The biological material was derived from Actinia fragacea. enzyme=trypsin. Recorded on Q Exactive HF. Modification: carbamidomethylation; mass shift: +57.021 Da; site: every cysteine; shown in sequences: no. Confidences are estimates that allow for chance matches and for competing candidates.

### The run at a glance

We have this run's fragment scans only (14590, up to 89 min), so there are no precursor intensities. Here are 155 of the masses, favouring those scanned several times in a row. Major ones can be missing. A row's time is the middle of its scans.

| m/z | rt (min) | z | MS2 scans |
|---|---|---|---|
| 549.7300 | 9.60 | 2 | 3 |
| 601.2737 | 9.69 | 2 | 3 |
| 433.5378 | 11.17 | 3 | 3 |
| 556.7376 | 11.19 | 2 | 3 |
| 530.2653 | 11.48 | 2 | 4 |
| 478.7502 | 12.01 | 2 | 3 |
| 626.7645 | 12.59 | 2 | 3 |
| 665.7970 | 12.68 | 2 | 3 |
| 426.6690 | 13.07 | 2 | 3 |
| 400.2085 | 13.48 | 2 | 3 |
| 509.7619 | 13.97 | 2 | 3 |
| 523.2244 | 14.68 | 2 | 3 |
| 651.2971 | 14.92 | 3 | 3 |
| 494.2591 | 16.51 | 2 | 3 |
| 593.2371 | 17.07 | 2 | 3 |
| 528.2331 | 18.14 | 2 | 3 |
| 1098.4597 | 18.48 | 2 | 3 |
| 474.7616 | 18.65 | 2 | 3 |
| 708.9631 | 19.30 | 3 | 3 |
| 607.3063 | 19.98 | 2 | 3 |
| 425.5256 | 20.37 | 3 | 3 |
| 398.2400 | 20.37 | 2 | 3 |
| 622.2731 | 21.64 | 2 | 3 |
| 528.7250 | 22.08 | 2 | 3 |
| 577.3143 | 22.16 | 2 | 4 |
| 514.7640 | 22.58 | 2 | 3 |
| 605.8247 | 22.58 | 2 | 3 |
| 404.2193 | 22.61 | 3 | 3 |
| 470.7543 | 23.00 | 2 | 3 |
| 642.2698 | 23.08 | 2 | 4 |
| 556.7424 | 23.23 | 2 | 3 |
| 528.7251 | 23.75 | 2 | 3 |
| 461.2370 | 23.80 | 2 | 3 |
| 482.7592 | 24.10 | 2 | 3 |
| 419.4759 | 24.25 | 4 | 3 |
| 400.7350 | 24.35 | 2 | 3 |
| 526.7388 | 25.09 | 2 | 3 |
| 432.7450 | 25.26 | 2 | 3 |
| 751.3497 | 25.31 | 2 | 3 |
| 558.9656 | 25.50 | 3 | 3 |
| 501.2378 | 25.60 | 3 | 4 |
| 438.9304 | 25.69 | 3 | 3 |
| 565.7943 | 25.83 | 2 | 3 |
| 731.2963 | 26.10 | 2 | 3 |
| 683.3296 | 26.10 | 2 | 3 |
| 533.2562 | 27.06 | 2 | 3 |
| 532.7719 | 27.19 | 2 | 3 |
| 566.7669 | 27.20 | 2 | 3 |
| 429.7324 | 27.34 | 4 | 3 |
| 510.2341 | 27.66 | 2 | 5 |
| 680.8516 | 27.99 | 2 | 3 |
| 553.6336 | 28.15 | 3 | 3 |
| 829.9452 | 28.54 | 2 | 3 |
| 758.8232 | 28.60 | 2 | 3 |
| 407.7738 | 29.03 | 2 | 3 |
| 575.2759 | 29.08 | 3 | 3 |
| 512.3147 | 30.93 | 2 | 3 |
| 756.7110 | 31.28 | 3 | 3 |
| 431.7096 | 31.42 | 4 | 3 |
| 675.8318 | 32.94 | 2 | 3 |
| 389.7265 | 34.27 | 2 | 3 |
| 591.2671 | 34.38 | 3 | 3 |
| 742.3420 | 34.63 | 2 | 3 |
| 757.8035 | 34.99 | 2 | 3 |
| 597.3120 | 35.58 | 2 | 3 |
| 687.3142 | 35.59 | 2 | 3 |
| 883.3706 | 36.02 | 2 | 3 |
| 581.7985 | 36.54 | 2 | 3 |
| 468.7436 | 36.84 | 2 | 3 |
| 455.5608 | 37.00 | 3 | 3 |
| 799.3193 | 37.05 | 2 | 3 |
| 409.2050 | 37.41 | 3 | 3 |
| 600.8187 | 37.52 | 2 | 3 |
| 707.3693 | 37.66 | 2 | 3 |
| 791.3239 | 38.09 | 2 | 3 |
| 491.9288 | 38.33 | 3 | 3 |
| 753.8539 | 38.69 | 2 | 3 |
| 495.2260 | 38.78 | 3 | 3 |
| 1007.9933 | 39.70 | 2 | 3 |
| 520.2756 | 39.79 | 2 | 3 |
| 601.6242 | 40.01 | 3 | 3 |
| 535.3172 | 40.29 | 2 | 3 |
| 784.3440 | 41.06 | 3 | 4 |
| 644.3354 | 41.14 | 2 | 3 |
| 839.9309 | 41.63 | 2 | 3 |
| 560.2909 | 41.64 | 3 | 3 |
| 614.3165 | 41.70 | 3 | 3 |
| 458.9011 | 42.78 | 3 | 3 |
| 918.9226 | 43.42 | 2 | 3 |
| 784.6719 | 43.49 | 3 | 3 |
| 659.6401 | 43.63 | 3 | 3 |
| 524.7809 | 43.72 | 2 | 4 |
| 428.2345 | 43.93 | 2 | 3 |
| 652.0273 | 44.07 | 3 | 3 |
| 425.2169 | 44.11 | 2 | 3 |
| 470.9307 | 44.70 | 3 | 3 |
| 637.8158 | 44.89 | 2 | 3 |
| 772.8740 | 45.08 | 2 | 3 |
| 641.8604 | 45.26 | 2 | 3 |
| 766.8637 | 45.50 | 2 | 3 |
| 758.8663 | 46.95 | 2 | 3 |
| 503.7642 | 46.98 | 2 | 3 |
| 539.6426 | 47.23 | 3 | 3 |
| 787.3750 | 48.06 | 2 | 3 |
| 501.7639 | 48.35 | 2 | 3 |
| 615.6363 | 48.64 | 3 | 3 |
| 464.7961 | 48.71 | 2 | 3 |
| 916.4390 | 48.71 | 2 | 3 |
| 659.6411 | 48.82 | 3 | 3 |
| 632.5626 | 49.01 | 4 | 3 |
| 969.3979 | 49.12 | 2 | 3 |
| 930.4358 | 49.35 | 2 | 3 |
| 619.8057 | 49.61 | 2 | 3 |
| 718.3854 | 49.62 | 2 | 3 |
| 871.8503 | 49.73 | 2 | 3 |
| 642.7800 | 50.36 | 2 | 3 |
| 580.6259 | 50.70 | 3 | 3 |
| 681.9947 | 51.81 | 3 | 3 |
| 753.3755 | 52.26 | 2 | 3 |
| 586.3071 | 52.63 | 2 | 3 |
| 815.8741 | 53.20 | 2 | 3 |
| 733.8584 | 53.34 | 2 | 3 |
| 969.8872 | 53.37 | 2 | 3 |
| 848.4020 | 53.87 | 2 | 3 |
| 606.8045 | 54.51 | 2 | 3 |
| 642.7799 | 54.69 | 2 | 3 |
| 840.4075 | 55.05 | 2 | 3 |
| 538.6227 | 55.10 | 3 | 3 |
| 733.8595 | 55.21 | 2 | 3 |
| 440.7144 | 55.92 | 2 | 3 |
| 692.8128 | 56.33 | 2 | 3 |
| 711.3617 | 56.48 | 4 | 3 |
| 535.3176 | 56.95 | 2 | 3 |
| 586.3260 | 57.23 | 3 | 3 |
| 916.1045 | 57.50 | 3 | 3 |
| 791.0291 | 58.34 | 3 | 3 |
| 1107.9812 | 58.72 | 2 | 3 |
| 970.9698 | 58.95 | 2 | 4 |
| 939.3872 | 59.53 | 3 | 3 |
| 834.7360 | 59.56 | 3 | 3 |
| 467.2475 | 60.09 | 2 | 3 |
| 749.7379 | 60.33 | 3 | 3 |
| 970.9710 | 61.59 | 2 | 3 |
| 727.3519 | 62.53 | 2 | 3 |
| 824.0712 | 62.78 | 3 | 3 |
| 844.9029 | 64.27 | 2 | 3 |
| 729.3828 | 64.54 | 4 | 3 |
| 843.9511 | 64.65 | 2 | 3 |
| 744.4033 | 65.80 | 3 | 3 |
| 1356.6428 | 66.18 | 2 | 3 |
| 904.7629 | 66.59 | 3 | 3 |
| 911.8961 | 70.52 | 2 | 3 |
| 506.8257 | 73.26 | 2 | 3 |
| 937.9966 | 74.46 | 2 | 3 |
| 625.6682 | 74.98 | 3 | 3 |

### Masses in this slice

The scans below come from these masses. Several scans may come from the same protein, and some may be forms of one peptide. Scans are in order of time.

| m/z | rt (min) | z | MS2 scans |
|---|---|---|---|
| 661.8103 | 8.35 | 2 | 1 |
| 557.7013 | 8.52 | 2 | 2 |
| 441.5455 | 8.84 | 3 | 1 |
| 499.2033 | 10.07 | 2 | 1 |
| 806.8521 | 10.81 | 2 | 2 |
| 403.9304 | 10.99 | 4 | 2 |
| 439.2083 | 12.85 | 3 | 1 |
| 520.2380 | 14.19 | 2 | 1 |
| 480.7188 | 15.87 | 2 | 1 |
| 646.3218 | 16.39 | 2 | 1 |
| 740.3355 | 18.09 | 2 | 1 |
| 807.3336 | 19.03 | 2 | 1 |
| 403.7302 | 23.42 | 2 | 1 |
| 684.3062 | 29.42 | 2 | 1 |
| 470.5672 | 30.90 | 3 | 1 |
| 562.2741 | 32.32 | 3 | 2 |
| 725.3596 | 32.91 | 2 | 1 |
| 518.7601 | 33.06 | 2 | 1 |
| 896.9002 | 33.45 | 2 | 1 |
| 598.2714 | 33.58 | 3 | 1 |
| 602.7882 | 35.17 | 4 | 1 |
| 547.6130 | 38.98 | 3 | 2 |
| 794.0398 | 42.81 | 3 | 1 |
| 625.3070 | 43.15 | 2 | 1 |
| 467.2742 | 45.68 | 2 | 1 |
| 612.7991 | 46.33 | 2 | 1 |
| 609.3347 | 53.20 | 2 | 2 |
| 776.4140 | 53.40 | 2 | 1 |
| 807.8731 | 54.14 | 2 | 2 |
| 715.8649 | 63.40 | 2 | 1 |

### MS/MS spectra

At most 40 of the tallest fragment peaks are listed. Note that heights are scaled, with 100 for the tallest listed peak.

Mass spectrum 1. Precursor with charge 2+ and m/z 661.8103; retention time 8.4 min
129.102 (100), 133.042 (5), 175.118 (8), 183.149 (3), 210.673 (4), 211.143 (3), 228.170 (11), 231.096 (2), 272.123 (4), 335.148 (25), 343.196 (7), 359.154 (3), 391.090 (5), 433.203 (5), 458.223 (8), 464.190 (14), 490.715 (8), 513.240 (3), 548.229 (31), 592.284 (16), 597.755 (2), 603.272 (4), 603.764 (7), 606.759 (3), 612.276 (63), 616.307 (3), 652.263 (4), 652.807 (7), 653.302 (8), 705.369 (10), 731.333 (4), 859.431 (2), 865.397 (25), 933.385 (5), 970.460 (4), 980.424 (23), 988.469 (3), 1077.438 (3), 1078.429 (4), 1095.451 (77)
Peak identities:
y1: 175.118
y2: 335.148
y3: 464.190
y4: 592.284
y5: 705.369
y6: 865.397
y6++: 433.203
y7: 980.424
y7++: 490.715
y8: 1095.451
y8++: 548.229
y9++: 612.276
b2: 228.170
b3: 343.196
b4: 458.223
b6: 731.333
b7: 859.431
b8: 988.469
y8-H2O: 1077.438
y8-NH3: 1078.429
y9-H2O++: 603.272
y9-NH3++: 603.764
b2-NH3: 211.143
b8-H2O: 970.460
precursor-H2O++: 652.807
precursor-NH3++: 653.302
internal KDD: 359.154
internal DDC: 391.090
immonium C(cam): 133.042
Rank 1: VKDDCLKECR, very strong, 99%
Source protein: KappaPI-actitoxin-Avd3e-like (LOC116295041, A0A6P8HTQ4, Actinia tenebrosa)

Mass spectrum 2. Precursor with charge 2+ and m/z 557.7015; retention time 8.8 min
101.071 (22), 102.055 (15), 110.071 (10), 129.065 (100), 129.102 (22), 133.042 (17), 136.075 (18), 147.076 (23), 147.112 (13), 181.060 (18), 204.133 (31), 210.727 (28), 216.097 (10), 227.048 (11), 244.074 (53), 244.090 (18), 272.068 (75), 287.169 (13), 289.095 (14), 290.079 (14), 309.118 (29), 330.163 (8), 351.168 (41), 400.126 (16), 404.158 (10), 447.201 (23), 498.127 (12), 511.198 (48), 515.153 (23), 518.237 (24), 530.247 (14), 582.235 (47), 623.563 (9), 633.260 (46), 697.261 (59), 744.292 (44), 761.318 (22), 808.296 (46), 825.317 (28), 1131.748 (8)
Peak identities:
y1: 147.112
y2: 204.133
y3: 351.168
y4: 511.198
y5: 582.235
y6: 697.261
y7: 825.317
b2: 290.079
y1-H2O: 129.102
y3-CH4SO: 287.169
y4-CH4SO: 447.201
y5-CH4SO: 518.237
y6-CH4SO: 633.260
y7-CH4SO: 761.318
y7-NH3: 808.296
y7-H2O++: 404.158
b2-H2O: 272.068
b3-H2O: 400.126
b4-H2O: 515.153
a1: 102.055
internal QD-CO: 216.097
internal QD: 244.090
internal CQ: 289.095
immonium Q: 101.071
immonium C(cam): 133.042
Rank 1: ECQDACM(+15.99)GK, very strong, 99%
Source protein: KappaPI-actitoxin-Avd3e-like (LOC116295041, A0A6P8HTQ4, Actinia tenebrosa)

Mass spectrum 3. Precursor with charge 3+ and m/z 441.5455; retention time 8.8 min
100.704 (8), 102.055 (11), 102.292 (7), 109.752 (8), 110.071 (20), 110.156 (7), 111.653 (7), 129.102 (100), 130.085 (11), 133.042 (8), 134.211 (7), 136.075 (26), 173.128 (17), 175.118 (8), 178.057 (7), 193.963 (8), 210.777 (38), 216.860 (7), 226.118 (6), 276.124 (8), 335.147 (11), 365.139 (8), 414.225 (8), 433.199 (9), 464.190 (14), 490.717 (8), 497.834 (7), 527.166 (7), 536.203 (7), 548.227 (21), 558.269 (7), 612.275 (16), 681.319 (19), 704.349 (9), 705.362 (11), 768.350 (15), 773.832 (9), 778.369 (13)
The same neutral mass as scan 1, at another charge and at about the same time. The peaks in common include scan 1's y1, y2, y3, y5, y6++, y7++, y8++ and y9++.
Peak identities:
y1: 175.118
y2: 335.147
y3: 464.190
y5: 705.362
y6++: 433.199
y7++: 490.717
y8++: 548.227
y9++: 612.275
immonium E: 102.055
immonium C(cam): 133.042
Rank 1: VKDDCLKECR, very strong, 99%
Source protein: KappaPI-actitoxin-Avd3e-like (LOC116295041, A0A6P8HTQ4, Actinia tenebrosa)

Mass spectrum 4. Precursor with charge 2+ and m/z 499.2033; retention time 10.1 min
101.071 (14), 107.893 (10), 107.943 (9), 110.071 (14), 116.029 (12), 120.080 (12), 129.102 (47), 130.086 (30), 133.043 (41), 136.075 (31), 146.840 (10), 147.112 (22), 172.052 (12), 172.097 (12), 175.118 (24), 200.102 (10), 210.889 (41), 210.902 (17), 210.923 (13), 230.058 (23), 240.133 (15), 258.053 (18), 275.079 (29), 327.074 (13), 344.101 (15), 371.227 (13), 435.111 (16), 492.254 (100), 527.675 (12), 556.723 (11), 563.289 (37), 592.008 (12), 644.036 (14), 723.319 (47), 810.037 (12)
Peak identities:
y1: 175.118
y4: 492.254
y5: 563.289
y6: 723.319
b2: 275.079
b3: 435.111
b2-NH3: 258.053
a1: 133.043
immonium Y: 136.075
Rank 1: CNCAPGYR, very strong, 98%
Source protein: Fibropellin-1-like (LOC116291536, A0A6P8HDS9, Actinia tenebrosa)

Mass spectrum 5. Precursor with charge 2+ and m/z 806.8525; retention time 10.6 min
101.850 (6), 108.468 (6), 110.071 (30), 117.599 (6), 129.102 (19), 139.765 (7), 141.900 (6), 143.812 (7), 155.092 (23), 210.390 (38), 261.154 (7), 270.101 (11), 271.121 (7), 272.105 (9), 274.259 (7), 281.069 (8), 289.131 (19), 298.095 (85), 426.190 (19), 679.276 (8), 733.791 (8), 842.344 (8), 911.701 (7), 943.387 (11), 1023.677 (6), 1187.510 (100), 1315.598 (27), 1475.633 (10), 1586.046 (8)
Peak identities:
y2: 261.154
y7: 679.276
y8: 842.344
y9: 943.387
y11: 1187.510
y12: 1315.598
y13: 1475.633
b2: 298.095
b3: 426.190
b13++: 733.791
y1-H2O: 129.102
a2: 270.101
internal CK: 289.131
immonium H: 110.071
Rank 1: HCKPFTYSGCGGNK, very strong, 99%
Source protein: KappaPI-actitoxin-Avd3e-like (LOC116295041, A0A6P8HTQ4, Actinia tenebrosa)

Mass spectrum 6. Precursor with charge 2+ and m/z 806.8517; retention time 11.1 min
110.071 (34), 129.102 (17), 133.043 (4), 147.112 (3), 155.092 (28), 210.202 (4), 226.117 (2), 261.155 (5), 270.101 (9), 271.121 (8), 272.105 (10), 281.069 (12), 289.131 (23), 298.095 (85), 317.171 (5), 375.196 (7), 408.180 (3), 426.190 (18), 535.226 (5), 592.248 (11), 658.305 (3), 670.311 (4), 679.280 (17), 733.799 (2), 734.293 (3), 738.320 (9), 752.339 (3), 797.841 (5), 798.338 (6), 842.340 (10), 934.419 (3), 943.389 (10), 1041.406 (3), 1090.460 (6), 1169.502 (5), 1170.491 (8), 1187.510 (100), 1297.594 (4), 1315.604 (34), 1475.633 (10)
The same precursor as scan 5. Recurring here: that scan's b13++, y2, y7, y8, y9, y11, y12 and y13.
Peak identities:
y1: 147.112
y2: 261.155
y4: 375.196
y5: 535.226
y6: 592.248
y7: 679.280
y8: 842.340
y9: 943.389
y10: 1090.460
y11: 1187.510
y12: 1315.604
y12++: 658.305
y13: 1475.633
y13++: 738.320
b2: 298.095
b3: 426.190
b5: 670.311
b7: 934.419
b13++: 733.799
y1-H2O: 129.102
y11-H2O: 1169.502
y11-NH3: 1170.491
y12-H2O: 1297.594
b3-H2O: 408.180
a2: 270.101
precursor-H2O++: 797.841
precursor-NH3++: 798.338
internal CK: 289.131
immonium H: 110.071
immonium C(cam): 133.043
Rank 1: HCKPFTYSGCGGNK, very strong, 99%
Source protein: KappaPI-actitoxin-Avd3e-like (LOC116295041, A0A6P8HTQ4, Actinia tenebrosa)

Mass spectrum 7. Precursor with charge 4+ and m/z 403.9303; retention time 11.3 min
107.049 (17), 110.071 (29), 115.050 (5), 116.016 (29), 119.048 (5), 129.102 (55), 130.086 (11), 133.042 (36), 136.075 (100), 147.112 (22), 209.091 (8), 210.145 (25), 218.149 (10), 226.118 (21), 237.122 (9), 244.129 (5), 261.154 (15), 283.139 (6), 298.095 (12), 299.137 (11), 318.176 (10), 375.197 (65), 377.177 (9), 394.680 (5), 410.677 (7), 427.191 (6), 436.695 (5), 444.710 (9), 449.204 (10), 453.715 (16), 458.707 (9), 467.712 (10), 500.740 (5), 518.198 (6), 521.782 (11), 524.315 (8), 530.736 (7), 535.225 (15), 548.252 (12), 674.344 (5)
Same neutral mass as scan 6, in a different charge state and at about the same time. The peaks in common include scan 6's b2, y1, y2, y4 and y5.
Peak identities:
y1: 147.112
y2: 261.154
y3: 318.176
y4: 375.197
y5: 535.225
b2: 298.095
b7++: 467.712
y1-H2O: 129.102
y1-NH3: 130.086
y2-NH3: 244.129
y5-NH3: 518.198
b6-H2O++: 377.177
b7-H2O++: 458.707
b9-H2O++: 530.736
internal GG: 115.050
immonium H: 110.071
immonium C(cam): 133.042
immonium Y: 136.075
Rank 1: HCKPFTYSGCGGNK, very strong, 99%
Source protein: KappaPI-actitoxin-Avd3e-like (LOC116295041, A0A6P8HTQ4, Actinia tenebrosa)

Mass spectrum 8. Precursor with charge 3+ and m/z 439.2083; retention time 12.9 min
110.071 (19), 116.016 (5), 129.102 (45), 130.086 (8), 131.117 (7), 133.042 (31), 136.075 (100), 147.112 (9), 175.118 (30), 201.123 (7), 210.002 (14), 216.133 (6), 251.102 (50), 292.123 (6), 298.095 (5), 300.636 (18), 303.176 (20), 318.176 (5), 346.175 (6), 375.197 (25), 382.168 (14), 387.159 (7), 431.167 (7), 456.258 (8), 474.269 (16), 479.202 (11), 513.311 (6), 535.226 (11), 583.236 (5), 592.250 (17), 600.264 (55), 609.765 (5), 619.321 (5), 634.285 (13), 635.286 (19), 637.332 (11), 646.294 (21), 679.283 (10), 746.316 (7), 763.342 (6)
Compared with scan 6, this peptide measures about 297.09 Da lighter. Shared peaks include scan 6's y1, y4, y5, y6 and y7. Moved by the same mass: that scan's b7 to 637.332 (b5 here).
Peak identities:
y1: 147.112
y3: 318.176
y4: 375.197
y5: 535.226
y6: 592.250
y7: 679.283
b4: 474.269
b5: 637.332
y1-H2O: 129.102
y1-NH3: 130.086
b4-H2O: 456.258
b5-H2O: 619.321
internal PFT: 346.175
immonium C(cam): 133.042
immonium Y: 136.075
Rank 1: KPFTYSGCGGNK, very strong, 99%
Source protein: KappaPI-actitoxin-Avd3e-like (LOC116295041, A0A6P8HTQ4, Actinia tenebrosa)

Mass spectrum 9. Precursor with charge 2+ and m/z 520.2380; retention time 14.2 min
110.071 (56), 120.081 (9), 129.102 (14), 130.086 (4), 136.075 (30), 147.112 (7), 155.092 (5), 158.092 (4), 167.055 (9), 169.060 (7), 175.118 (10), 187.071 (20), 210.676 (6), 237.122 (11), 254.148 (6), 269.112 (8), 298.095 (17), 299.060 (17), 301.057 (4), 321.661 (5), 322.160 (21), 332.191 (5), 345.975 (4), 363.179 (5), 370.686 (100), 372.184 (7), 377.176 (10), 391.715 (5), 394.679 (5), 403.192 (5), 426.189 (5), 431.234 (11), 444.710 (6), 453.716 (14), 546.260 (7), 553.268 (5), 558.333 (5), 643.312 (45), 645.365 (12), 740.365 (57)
Peak identities: -
Rank 1: none found

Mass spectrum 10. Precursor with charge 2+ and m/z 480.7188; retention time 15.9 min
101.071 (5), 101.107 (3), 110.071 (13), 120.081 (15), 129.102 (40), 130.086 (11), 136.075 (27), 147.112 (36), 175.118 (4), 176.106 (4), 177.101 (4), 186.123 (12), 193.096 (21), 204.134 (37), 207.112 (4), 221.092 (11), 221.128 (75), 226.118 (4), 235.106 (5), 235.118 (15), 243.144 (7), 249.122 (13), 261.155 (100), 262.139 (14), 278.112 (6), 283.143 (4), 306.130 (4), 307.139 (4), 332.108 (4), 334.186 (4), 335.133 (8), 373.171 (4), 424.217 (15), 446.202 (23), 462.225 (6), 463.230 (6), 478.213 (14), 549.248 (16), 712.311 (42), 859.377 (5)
Peak identities:
y1: 147.112
y2: 262.139
y4: 478.213
y5: 549.248
y6: 712.311
y7: 859.377
b2: 249.122
y1-H2O: 129.102
y1-NH3: 130.086
y3-H2O: 373.171
a2: 221.128
internal YA-CO: 207.112
internal YA: 235.106
internal SED: 332.108
immonium K: 101.107
immonium F: 120.081
immonium Y: 136.075
Rank 1: TFYASEDK, very strong, 99%
Source protein: Betaine--homocysteine S-methyltransferase 1-like (LOC116294619, A0A6P8HSE7, Actinia tenebrosa)

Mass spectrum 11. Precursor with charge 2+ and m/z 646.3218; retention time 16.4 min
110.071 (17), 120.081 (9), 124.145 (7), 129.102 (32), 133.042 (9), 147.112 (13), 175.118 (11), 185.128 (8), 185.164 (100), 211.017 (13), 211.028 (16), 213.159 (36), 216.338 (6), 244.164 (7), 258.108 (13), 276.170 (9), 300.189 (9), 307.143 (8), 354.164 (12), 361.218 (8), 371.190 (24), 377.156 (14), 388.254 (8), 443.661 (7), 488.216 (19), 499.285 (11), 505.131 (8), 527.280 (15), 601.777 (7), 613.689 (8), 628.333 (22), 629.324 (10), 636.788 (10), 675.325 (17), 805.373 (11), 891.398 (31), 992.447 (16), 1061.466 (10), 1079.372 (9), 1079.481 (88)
Peak identities:
y1: 147.112
y6: 675.325
y8: 891.398
y9: 992.447
y10: 1079.481
b2: 213.159
b3: 300.189
y1-H2O: 129.102
y9-NH3++: 488.216
y10-H2O: 1061.466
a2: 185.164
internal EQ: 258.108
Rank 1: LVSTSEGDEQVK, strong, 90%
Source protein: EH domain-binding protein 1-like isoform X1 (LOC116292830, A0A6P8HTM4, Actinia tenebrosa)

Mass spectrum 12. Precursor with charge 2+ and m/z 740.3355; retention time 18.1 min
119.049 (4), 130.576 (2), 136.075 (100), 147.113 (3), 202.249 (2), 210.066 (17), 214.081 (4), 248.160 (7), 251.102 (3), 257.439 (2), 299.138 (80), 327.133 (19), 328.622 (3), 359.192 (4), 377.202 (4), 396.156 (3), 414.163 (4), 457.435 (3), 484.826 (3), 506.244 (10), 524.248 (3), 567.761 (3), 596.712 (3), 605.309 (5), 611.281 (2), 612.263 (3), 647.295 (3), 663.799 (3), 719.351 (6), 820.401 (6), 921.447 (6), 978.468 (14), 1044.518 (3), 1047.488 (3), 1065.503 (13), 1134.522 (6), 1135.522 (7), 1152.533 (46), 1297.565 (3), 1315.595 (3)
Peak identities:
y1: 147.113
y2: 248.160
y3: 377.202
y4: 506.244
y5: 605.309
y6: 719.351
y7: 820.401
y8: 921.447
y9: 978.468
y10: 1065.503
y11: 1152.533
y12: 1315.595
b2: 327.133
b3: 414.163
y3-H2O: 359.192
y10-H2O: 1047.488
y10-H2O++: 524.248
y11-H2O: 1134.522
y11-H2O++: 567.761
b3-H2O: 396.156
a2: 299.138
internal YS: 251.102
immonium Y: 136.075
y11-H2O isotope: 1135.522
Rank 1: YYSSGTTNVEETK isolated at M+1, very strong, 99%
Source protein: Uncharacterized protein LOC116289804 (LOC116289804, A0A6P8HAH5, Actinia tenebrosa)

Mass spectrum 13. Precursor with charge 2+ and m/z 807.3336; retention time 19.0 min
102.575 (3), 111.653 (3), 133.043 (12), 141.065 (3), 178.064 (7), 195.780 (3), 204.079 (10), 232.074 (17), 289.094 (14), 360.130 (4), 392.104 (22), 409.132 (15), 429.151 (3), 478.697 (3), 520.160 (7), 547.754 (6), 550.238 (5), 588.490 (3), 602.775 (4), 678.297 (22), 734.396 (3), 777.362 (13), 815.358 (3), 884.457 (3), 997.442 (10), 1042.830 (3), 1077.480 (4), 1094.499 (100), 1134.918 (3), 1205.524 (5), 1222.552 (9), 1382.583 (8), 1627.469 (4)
Peak identities:
y4: 550.238
y6: 678.297
y7: 777.362
y9: 997.442
y10: 1094.499
y10++: 547.754
y11: 1222.552
y12: 1382.583
b2: 232.074
b3: 392.104
b4: 520.160
y10-NH3: 1077.480
y11-NH3: 1205.524
y11-H2O++: 602.775
a1: 133.043
a2: 204.079
internal CQ: 289.094
internal ACQ: 360.130
Rank 1: CACQPGYVGATCNR, very strong, 99%
Source protein: Fibropellin-1-like (LOC116291536, A0A6P8HDS9, Actinia tenebrosa)

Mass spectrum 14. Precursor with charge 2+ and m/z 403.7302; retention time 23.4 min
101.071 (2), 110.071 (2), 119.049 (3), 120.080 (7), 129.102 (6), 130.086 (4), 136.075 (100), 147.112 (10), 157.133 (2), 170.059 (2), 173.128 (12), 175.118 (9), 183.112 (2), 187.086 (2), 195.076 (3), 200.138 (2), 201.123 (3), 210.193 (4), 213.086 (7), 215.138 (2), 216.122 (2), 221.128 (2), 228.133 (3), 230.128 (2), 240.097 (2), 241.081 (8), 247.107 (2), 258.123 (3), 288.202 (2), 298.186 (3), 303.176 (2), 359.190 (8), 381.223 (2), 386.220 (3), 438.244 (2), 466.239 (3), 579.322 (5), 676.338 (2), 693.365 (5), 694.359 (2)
Peak identities: -
Rank 1: no peptide assigned

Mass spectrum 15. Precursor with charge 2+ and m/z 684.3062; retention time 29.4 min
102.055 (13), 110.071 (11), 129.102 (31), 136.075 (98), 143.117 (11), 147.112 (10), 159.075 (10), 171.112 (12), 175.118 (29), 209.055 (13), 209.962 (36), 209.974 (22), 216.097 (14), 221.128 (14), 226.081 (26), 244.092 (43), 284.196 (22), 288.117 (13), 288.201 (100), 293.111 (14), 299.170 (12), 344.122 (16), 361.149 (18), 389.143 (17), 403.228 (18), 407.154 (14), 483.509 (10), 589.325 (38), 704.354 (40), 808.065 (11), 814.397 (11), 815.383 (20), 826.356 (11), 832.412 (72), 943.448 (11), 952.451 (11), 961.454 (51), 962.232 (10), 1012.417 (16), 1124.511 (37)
Peak identities:
y1: 175.118
y2: 288.201
y3: 403.228
y5: 589.325
y6: 704.354
y7: 832.412
y8: 961.454
y9: 1124.511
b2: 244.092
b3: 407.154
y7-H2O: 814.397
y7-NH3: 815.383
y8-H2O: 943.448
b2-H2O: 226.081
b3-H2O: 389.143
a1: 102.055
a2: 216.097
internal YE: 293.111
immonium Y: 136.075
Rank 1: ENYEQDSVDIR, very strong, 99%
Source protein: CD109 antigen (LOC116299474, A0A6P8I7L3, Actinia tenebrosa)

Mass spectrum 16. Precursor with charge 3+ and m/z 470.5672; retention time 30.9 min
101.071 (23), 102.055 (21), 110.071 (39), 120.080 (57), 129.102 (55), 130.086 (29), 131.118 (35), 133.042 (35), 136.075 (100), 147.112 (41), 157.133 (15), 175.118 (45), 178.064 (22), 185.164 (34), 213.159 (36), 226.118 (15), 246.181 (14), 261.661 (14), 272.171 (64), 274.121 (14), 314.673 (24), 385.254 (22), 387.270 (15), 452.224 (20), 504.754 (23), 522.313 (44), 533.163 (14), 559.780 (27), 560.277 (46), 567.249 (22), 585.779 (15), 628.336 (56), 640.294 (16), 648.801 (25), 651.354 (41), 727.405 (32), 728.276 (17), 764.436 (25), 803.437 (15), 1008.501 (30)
Peak identities:
y1: 175.118
y2: 272.171
y3: 385.254
y4: 522.313
y4++: 261.661
y5: 651.354
y6: 764.436
y8: 1008.501
y8++: 504.754
y10++: 648.801
b2: 274.121
y9-H2O++: 559.780
y9-NH3++: 560.277
y10-NH3++: 640.294
internal CQDE: 533.163
immonium Q: 101.071
immonium E: 102.055
immonium H: 110.071
immonium C(cam): 133.042
Rank 1: LCQDEIEHLPR, very strong, 99%
Source protein: Apoptosis inhibitor 5-like (LOC116306819, A0A6P8J5X7, Actinia tenebrosa)

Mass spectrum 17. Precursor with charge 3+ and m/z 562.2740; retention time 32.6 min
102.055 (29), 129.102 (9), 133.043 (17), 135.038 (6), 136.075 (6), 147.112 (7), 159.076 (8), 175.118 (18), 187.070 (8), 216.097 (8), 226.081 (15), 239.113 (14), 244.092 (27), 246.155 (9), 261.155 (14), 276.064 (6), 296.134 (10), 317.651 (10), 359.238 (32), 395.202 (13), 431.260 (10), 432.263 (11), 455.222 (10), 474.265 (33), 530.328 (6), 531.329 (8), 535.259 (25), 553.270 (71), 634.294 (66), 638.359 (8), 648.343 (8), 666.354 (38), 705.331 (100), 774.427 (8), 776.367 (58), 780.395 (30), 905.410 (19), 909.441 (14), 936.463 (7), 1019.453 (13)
Peak identities:
y1: 175.118
y2: 246.155
y3: 359.238
y4: 474.265
y5: 634.294
y5++: 317.651
y6: 705.331
y7: 776.367
y8: 905.410
y9: 1019.453
b2: 239.113
b3: 296.134
b4: 395.202
b6: 553.270
b7: 666.354
b8: 780.395
b9: 909.441
b9++: 455.222
b6-H2O: 535.259
b7-H2O: 648.343
a7: 638.359
internal SA: 159.076
internal NE-CO: 216.097
internal NE-H2O: 226.081
internal NE: 244.092
internal CD: 276.064
immonium E: 102.055
immonium C(cam): 133.043
Rank 1: THGVSAINEAACDIAR, very strong, 99%
Source protein: Betaine--homocysteine S-methyltransferase 1-like (LOC116294619, A0A6P8HSE7, Actinia tenebrosa)

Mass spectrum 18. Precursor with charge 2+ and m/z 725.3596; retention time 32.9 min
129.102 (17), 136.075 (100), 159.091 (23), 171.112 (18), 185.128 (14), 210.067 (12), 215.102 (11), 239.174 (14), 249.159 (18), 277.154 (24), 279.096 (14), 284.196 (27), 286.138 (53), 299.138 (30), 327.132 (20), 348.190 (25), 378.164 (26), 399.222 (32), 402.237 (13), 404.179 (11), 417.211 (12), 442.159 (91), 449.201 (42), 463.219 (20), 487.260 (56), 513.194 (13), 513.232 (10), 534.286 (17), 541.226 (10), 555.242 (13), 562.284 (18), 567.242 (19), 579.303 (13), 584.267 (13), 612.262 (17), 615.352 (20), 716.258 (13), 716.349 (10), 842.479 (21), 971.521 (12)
Peak identities:
y5: 487.260
y6: 615.352
y8: 842.479
y9: 971.521
y10++: 579.303
precursor-H2O++: 716.349
immonium Y: 136.075
immonium W: 159.091
Rank 1: EYWENLKPASGR, strong, 90%
Source protein: Betaine--homocysteine S-methyltransferase 1-like (LOC116294619, A0A6P8HSE7, Actinia tenebrosa)

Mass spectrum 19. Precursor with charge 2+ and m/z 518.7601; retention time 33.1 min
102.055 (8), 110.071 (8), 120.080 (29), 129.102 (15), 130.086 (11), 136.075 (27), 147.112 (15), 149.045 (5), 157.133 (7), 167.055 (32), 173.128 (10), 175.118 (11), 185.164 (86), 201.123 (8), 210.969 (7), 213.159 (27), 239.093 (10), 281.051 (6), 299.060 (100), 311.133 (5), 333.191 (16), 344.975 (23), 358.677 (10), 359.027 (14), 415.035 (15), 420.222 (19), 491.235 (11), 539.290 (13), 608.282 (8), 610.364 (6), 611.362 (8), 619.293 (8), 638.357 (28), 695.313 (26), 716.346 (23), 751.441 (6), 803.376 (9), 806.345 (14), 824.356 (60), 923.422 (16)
Peak identities:
y1: 147.112
y2: 333.191
y3: 420.222
y5: 608.282
y6: 695.313
y7: 824.356
y8: 923.422
b2: 213.159
y1-H2O: 129.102
y1-NH3: 130.086
y7-H2O: 806.345
a2: 185.164
immonium E: 102.055
Rank 1: LVESGMSWK, very strong, 99%
Source protein: CD109 antigen (LOC116299474, A0A6P8I7L3, Actinia tenebrosa)

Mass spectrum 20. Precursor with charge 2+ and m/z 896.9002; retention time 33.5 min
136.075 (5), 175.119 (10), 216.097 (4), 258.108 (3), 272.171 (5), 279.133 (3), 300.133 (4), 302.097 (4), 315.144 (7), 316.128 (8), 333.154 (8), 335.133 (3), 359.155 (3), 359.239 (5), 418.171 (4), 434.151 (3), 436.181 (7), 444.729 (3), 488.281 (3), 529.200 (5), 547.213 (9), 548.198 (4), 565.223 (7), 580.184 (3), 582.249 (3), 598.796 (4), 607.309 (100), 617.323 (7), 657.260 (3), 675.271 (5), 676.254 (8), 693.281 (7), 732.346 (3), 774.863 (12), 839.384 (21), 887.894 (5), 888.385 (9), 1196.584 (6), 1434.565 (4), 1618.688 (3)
Peak identities:
y1: 175.119
y3: 359.239
y4: 488.281
y5: 617.323
y6: 732.346
y7++: 444.729
y10++: 607.309
y13++: 774.863
y14++: 839.384
b3: 302.097
b5: 580.184
b12: 1434.565
b14: 1618.688
y10-NH3: 1196.584
y10-NH3++: 598.796
precursor-H2O++: 887.894
precursor-NH3++: 888.385
immonium Y: 136.075
Rank 1: DEGYDPVERDEEIAR, very strong, 99%
Source protein: Nucleobindin-2-like (LOC116300255, A0A6P8IEY0, Actinia tenebrosa)

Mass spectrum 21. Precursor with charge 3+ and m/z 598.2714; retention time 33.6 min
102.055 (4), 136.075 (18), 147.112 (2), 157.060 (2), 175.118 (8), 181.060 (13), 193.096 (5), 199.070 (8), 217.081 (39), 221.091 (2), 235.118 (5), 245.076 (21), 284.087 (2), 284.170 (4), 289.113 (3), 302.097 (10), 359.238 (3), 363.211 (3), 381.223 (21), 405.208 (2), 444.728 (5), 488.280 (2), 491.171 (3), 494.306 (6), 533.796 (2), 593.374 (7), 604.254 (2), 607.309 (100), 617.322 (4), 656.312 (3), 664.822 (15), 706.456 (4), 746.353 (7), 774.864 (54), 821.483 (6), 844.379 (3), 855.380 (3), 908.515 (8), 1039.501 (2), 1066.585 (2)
Same neutral mass as scan 20, at another charge and at about the same time. Shared peaks include that scan's b3, y1, y3, y4, y5, y7++, y10++ and y13++.
Peak identities:
y1: 175.118
y3: 359.238
y4: 488.280
y5: 617.322
y7++: 444.728
y10++: 607.309
y11++: 664.822
y12++: 746.353
y13++: 774.864
b2: 245.076
b3: 302.097
y11-NH3++: 656.312
b3-H2O: 284.087
a2: 217.081
internal GY-CO: 193.096
internal GY: 221.091
immonium E: 102.055
immonium Y: 136.075
Rank 1: DEGYDPVERDEEIAR, very strong, 99%
Source protein: Nucleobindin-2-like (LOC116300255, A0A6P8IEY0, Actinia tenebrosa)

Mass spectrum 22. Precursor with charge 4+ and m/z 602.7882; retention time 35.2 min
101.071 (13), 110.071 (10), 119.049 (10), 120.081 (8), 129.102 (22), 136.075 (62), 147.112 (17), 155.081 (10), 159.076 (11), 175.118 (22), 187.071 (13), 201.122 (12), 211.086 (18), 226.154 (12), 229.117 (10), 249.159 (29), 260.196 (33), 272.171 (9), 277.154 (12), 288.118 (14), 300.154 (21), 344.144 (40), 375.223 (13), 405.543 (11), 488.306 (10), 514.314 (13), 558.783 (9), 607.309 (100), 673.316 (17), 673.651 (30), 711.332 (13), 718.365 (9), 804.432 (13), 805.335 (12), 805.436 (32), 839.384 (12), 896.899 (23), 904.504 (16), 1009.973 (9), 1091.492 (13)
Compared with scan 20, this peptide measures about 615.34 Da heavier. Shared peaks include scan 20's y1, y10++ and y14++.
Peak identities:
y1: 175.118
y9++: 558.783
y10++: 607.309
y14++: 839.384
y15++: 896.899
y17+++: 673.316
y18+++: 711.332
b2: 277.154
a2: 249.159
immonium Y: 136.075
y17+++ isotope: 673.651
Rank 1: LYNPKDEGYDPVERDEEIAR, strong, 90%
Source protein: Nucleobindin-2-like (LOC116300255, A0A6P8IEY0, Actinia tenebrosa)

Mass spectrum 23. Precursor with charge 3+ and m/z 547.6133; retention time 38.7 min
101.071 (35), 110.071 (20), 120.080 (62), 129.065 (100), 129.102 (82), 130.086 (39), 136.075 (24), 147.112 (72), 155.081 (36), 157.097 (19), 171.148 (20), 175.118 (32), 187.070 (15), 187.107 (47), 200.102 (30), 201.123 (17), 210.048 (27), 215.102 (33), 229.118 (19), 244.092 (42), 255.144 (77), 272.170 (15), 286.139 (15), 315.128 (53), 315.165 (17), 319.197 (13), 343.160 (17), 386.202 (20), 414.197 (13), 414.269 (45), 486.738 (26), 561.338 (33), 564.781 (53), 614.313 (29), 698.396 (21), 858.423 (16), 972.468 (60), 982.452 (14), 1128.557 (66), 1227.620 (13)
Peak identities:
y1: 147.112
y4: 414.269
y5: 561.338
y6: 698.396
y7: 858.423
y8: 972.468
y8++: 486.738
y10: 1128.557
y10++: 564.781
y11: 1227.620
y11++: 614.313
b2: 129.065
b3: 200.102
b4: 315.128
b5: 414.197
y1-H2O: 129.102
y1-NH3: 130.086
a2: 101.071
a5: 386.202
internal GP: 155.081
internal VG: 157.097
internal AD: 187.070
internal DV-CO: 187.107
internal DV: 215.102
internal GAD: 244.092
internal ADV: 286.139
internal GADV: 343.160
immonium H: 110.071
immonium F: 120.080
Rank 1: AGADVVGVNCHFGPIK, very strong, 99%
Source protein: Betaine--homocysteine S-methyltransferase 1-like (LOC116294619, A0A6P8HSE7, Actinia tenebrosa)

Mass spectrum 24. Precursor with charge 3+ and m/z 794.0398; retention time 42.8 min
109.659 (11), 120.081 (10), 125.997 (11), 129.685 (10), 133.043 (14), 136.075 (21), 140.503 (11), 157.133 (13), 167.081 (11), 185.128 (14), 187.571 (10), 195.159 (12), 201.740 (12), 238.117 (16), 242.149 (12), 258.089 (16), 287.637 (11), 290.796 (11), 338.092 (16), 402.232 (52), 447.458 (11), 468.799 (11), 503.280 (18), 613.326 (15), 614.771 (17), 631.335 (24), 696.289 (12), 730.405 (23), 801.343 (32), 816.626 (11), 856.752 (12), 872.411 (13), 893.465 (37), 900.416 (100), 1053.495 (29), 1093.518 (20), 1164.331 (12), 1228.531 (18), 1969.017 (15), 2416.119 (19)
Peak identities:
y4: 402.232
y5: 503.280
y6: 631.335
y7: 730.405
y8: 893.465
y9: 1053.495
b7: 801.343
b8: 900.416
b11: 1228.531
b11++: 614.771
y6-H2O: 613.326
internal PC: 258.089
immonium C(cam): 133.043
immonium Y: 136.075
Rank 1: SGLYNHEVPCAVCYVQTPSAK, strong, 90%
Source protein: a variant or close relative of Uncharacterized protein LOC116304597 (LOC116304597, A0A6P8IVU5, Actinia tenebrosa)

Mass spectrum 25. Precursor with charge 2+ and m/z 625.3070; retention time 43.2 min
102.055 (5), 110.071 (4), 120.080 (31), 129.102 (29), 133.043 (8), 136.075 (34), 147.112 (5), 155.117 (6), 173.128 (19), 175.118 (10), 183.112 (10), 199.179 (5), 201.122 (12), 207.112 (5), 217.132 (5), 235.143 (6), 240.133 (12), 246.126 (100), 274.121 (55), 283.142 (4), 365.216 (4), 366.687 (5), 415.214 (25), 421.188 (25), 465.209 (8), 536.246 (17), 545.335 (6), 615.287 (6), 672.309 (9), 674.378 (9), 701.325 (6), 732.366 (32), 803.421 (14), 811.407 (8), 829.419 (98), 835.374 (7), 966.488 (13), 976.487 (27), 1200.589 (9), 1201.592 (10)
Peak identities:
y1: 147.112
y4: 465.209
y5: 536.246
y7: 732.366
y7++: 366.687
y8: 829.419
y8++: 415.214
y9: 976.487
b2: 274.121
b3: 421.188
b5: 615.287
y1-H2O: 129.102
y8-H2O: 811.407
a1: 133.043
a2: 246.126
internal PPVA: 365.216
immonium F: 120.080
Rank 1: CLFPPVAGTCK, very strong, 99%
Source protein: KappaPI-actitoxin-Avd3e-like (LOC116295041, A0A6P8HTQ4, Actinia tenebrosa)

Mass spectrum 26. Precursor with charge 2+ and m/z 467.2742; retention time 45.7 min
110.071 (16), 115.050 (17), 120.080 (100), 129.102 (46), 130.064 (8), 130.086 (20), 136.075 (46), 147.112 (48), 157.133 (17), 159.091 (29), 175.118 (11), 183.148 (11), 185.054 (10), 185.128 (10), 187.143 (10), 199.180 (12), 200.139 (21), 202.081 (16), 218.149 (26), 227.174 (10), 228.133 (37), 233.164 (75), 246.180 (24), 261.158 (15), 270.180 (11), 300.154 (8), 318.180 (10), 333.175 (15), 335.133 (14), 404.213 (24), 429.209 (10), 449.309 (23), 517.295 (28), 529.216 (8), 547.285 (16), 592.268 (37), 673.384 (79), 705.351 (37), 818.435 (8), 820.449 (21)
Peak identities:
y1: 147.112
y2: 218.149
y3: 333.175
y4: 404.213
y5: 517.295
y7: 673.384
y8: 820.449
b2: 261.158
b3: 318.180
y1-H2O: 129.102
y1-NH3: 130.086
y2-H2O: 200.139
a2: 233.164
internal LA-CO: 157.133
internal LA: 185.128
internal GVL: 270.180
internal LAD: 300.154
immonium F: 120.080
Rank 1: LFGVLADAK, very strong, 99%
Source protein: Apoptosis inhibitor 5-like (LOC116306819, A0A6P8J5X7, Actinia tenebrosa)

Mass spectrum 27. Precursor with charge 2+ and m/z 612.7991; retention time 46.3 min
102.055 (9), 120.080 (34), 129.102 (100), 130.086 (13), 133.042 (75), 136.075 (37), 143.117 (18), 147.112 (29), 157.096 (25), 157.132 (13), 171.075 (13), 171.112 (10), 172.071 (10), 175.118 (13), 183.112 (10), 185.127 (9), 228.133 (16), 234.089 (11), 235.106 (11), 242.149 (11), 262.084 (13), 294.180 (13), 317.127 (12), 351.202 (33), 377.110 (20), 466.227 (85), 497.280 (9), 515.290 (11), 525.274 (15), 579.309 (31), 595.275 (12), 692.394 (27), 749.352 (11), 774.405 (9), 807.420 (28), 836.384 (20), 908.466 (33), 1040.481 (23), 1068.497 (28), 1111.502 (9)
Peak identities:
y1: 147.112
y2: 294.180
y3: 351.202
y4: 466.227
y5: 579.309
y6: 692.394
y7: 807.420
y8: 908.466
y9: 1068.497
b2: 157.096
b3: 317.127
y1-NH3: 130.086
a2: 129.102
internal CT-CO: 234.089
internal CT: 262.084
internal CTD: 377.110
immonium F: 120.080
immonium C(cam): 133.042
Rank 1: GVCTDLIN(+0.98)GFK, very strong, 99%
Source protein: Fibropellin-1-like (LOC116291536, A0A6P8HDS9, Actinia tenebrosa)

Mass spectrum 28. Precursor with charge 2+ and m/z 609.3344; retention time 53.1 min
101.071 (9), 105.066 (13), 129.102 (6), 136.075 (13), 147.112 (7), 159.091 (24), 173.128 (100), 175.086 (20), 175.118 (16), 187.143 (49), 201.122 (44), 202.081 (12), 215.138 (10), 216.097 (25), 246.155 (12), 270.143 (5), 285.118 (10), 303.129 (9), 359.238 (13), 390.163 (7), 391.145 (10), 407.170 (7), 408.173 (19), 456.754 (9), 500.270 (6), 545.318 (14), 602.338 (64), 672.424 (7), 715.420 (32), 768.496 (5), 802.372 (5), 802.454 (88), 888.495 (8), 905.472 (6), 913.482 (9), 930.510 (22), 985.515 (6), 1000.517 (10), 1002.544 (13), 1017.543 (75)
Peak identities:
y1: 175.118
y2: 246.155
y3: 359.238
y4: 545.318
y5: 602.338
y6: 715.420
y7: 802.454
y8: 930.510
y9: 1017.543
b2: 201.122
y8-NH3: 913.482
y8-H2O++: 456.754
y9-NH3: 1000.517
y9-H2O++: 500.270
b3-H2O: 270.143
a2: 173.128
internal SQ: 216.097
internal SQS-H2O: 285.118
internal SQS: 303.129
immonium Q: 101.071
immonium W: 159.091
Rank 1: SLSQSLGWIAR, very strong, 99%
Source protein: CD109 antigen (LOC116299474, A0A6P8I7L3, Actinia tenebrosa)

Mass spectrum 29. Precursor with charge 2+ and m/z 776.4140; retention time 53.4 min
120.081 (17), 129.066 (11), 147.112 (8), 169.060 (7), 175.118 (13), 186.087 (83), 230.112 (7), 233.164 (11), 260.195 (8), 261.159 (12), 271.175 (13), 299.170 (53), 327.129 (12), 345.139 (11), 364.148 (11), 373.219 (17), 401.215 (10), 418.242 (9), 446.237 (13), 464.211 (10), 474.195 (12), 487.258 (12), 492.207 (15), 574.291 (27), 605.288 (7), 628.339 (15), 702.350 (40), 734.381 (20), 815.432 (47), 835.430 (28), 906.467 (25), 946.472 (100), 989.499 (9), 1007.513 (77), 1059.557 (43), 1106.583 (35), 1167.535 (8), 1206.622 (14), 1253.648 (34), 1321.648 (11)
Peak identities: -
Rank 1: not identified

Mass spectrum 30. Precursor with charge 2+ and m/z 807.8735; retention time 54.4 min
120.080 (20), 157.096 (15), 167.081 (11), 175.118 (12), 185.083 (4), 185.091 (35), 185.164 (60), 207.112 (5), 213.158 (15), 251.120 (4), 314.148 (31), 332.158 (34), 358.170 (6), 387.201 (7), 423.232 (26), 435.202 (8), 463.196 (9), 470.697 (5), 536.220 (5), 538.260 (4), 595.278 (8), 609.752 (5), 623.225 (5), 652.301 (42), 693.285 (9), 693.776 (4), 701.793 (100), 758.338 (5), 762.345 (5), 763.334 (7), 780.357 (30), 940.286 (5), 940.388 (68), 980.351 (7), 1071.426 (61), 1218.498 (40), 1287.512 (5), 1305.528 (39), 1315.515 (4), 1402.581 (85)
Peak identities: -
Rank 1: no peptide assigned

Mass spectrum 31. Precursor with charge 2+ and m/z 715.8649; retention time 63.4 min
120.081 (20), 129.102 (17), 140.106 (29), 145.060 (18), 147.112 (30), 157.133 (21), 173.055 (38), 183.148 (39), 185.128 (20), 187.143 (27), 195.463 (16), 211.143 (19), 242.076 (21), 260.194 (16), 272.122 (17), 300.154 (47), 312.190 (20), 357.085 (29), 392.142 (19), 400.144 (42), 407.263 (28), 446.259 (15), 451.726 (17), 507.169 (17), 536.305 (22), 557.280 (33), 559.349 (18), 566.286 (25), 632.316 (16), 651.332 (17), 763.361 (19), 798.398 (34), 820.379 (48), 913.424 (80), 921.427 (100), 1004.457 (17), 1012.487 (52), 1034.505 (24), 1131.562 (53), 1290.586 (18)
Peak identities:
y1: 147.112
y4: 446.259
y6: 632.316
y7: 763.361
y8: 820.379
y9: 921.427
y10: 1034.505
y11: 1131.562
y11++: 566.286
b2: 185.128
b3: 300.154
y1-H2O: 129.102
y11-H2O++: 557.280
a2: 157.133
internal PLT: 312.190
Rank 1: LADPLTGMADALDK, very strong, 99%
Source protein: Sorting nexin-30-like (LOC116300180, A0A6P8IBU1, Actinia tenebrosa)
Looks chimeric with: DGSGTVDFDEFIK, 2+, precursor 715.33. Ions: b2 173.055, y2 260.194, y3 407.263, y4 536.305, y5 651.332, y6 798.398, y7 913.424, y8 1012.487

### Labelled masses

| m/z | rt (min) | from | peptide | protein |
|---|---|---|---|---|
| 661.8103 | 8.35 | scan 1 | VKDDCLKECR | KappaPI-actitoxin-Avd3e-like (A0A6P8HTQ4) |
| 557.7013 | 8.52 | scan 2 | ECQDACM(+15.99)GK | KappaPI-actitoxin-Avd3e-like (A0A6P8HTQ4) |
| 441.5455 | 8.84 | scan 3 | VKDDCLKECR | KappaPI-actitoxin-Avd3e-like (A0A6P8HTQ4) |
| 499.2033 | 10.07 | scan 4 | CNCAPGYR | Fibropellin-1-like (A0A6P8HDS9) |
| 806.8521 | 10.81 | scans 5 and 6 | HCKPFTYSGCGGNK | KappaPI-actitoxin-Avd3e-like (A0A6P8HTQ4) |
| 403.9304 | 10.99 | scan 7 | HCKPFTYSGCGGNK | KappaPI-actitoxin-Avd3e-like (A0A6P8HTQ4) |
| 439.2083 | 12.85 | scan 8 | KPFTYSGCGGNK | KappaPI-actitoxin-Avd3e-like (A0A6P8HTQ4) |
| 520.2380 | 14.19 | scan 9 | unassigned | - |
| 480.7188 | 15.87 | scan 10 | TFYASEDK | Betaine--homocysteine S-methyltransferase 1-like (A0A6P8HSE7) |
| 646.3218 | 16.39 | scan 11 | LVSTSEGDEQVK | EH domain-binding protein 1-like isoform X1 (A0A6P8HTM4) |
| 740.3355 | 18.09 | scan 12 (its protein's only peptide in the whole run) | YYSSGTTNVEETK isolated at M+1 | Uncharacterized protein LOC116289804 (A0A6P8HAH5) (rests on one peptide) |
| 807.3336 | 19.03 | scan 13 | CACQPGYVGATCNR | Fibropellin-1-like (A0A6P8HDS9) |
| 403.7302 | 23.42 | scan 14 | unassigned | - |
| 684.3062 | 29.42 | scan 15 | ENYEQDSVDIR | CD109 antigen (A0A6P8I7L3) |
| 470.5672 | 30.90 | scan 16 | LCQDEIEHLPR | Apoptosis inhibitor 5-like (A0A6P8J5X7) |
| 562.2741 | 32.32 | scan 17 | THGVSAINEAACDIAR | Betaine--homocysteine S-methyltransferase 1-like (A0A6P8HSE7) |
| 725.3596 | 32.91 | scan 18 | EYWENLKPASGR | Betaine--homocysteine S-methyltransferase 1-like (A0A6P8HSE7) |
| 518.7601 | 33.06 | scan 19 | LVESGMSWK | CD109 antigen (A0A6P8I7L3) |
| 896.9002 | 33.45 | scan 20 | DEGYDPVERDEEIAR | Nucleobindin-2-like (A0A6P8IEY0) |
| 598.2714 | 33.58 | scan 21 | DEGYDPVERDEEIAR | Nucleobindin-2-like (A0A6P8IEY0) |
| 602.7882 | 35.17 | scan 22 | LYNPKDEGYDPVERDEEIAR | Nucleobindin-2-like (A0A6P8IEY0) |
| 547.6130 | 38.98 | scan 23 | AGADVVGVNCHFGPIK | Betaine--homocysteine S-methyltransferase 1-like (A0A6P8HSE7) |
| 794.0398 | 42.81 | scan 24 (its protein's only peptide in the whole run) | SGLYNHEVPCAVCYVQTPSAK | a variant or close relative of Uncharacterized protein LOC116304597 (A0A6P8IVU5) (rests on one peptide) |
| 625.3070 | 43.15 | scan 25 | CLFPPVAGTCK | KappaPI-actitoxin-Avd3e-like (A0A6P8HTQ4) |
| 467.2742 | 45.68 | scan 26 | LFGVLADAK | Apoptosis inhibitor 5-like (A0A6P8J5X7) |
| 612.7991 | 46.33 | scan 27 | GVCTDLIN(+0.98)GFK | Fibropellin-1-like (A0A6P8HDS9) |
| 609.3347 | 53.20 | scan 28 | SLSQSLGWIAR | CD109 antigen (A0A6P8I7L3) |
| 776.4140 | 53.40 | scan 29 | unassigned | - |
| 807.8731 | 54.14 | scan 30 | unassigned | - |
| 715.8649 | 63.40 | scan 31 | LADPLTGMADALDK | Sorting nexin-30-like (A0A6P8IBU1) |

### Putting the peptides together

- Scans 1, 2, 3, 5, 6, 7, 8 and 25: 5 peptides of KappaPI-actitoxin-Avd3e-like (LOC116295041, A0A6P8HTQ4, Actinia tenebrosa). These scans cover residues 70-78, 81-91, 105-118 and 123-132 of its 136 residues.
- Scans 4, 13 and 27: 3 peptides of Fibropellin-1-like (LOC116291536, A0A6P8HDS9, Actinia tenebrosa). These scans cover residues 214-221, 278-288 and 517-530 of its 644 residues.
- Scans 10, 17, 18 and 23: 4 peptides of Betaine--homocysteine S-methyltransferase 1-like (LOC116294619, A0A6P8HSE7, Actinia tenebrosa). These scans cover residues 69-76, 87-102, 202-217 and 344-355 of its 404 residues.
- Scans 15, 19 and 28: 3 peptides of CD109 antigen (LOC116299474, A0A6P8I7L3, Actinia tenebrosa). These scans cover residues 822-832, 1034-1044 and 1128-1136 of its 1492 residues.
- Scans 16 and 26: 2 peptides of Apoptosis inhibitor 5-like (LOC116306819, A0A6P8J5X7, Actinia tenebrosa). These scans cover residues 10-18 and 89-99 of its 547 residues.
- Scans 20, 21 and 22: 2 peptides of Nucleobindin-2-like (LOC116300255, A0A6P8IEY0, Actinia tenebrosa). These scans cover residues 262-281 of its 373 residues.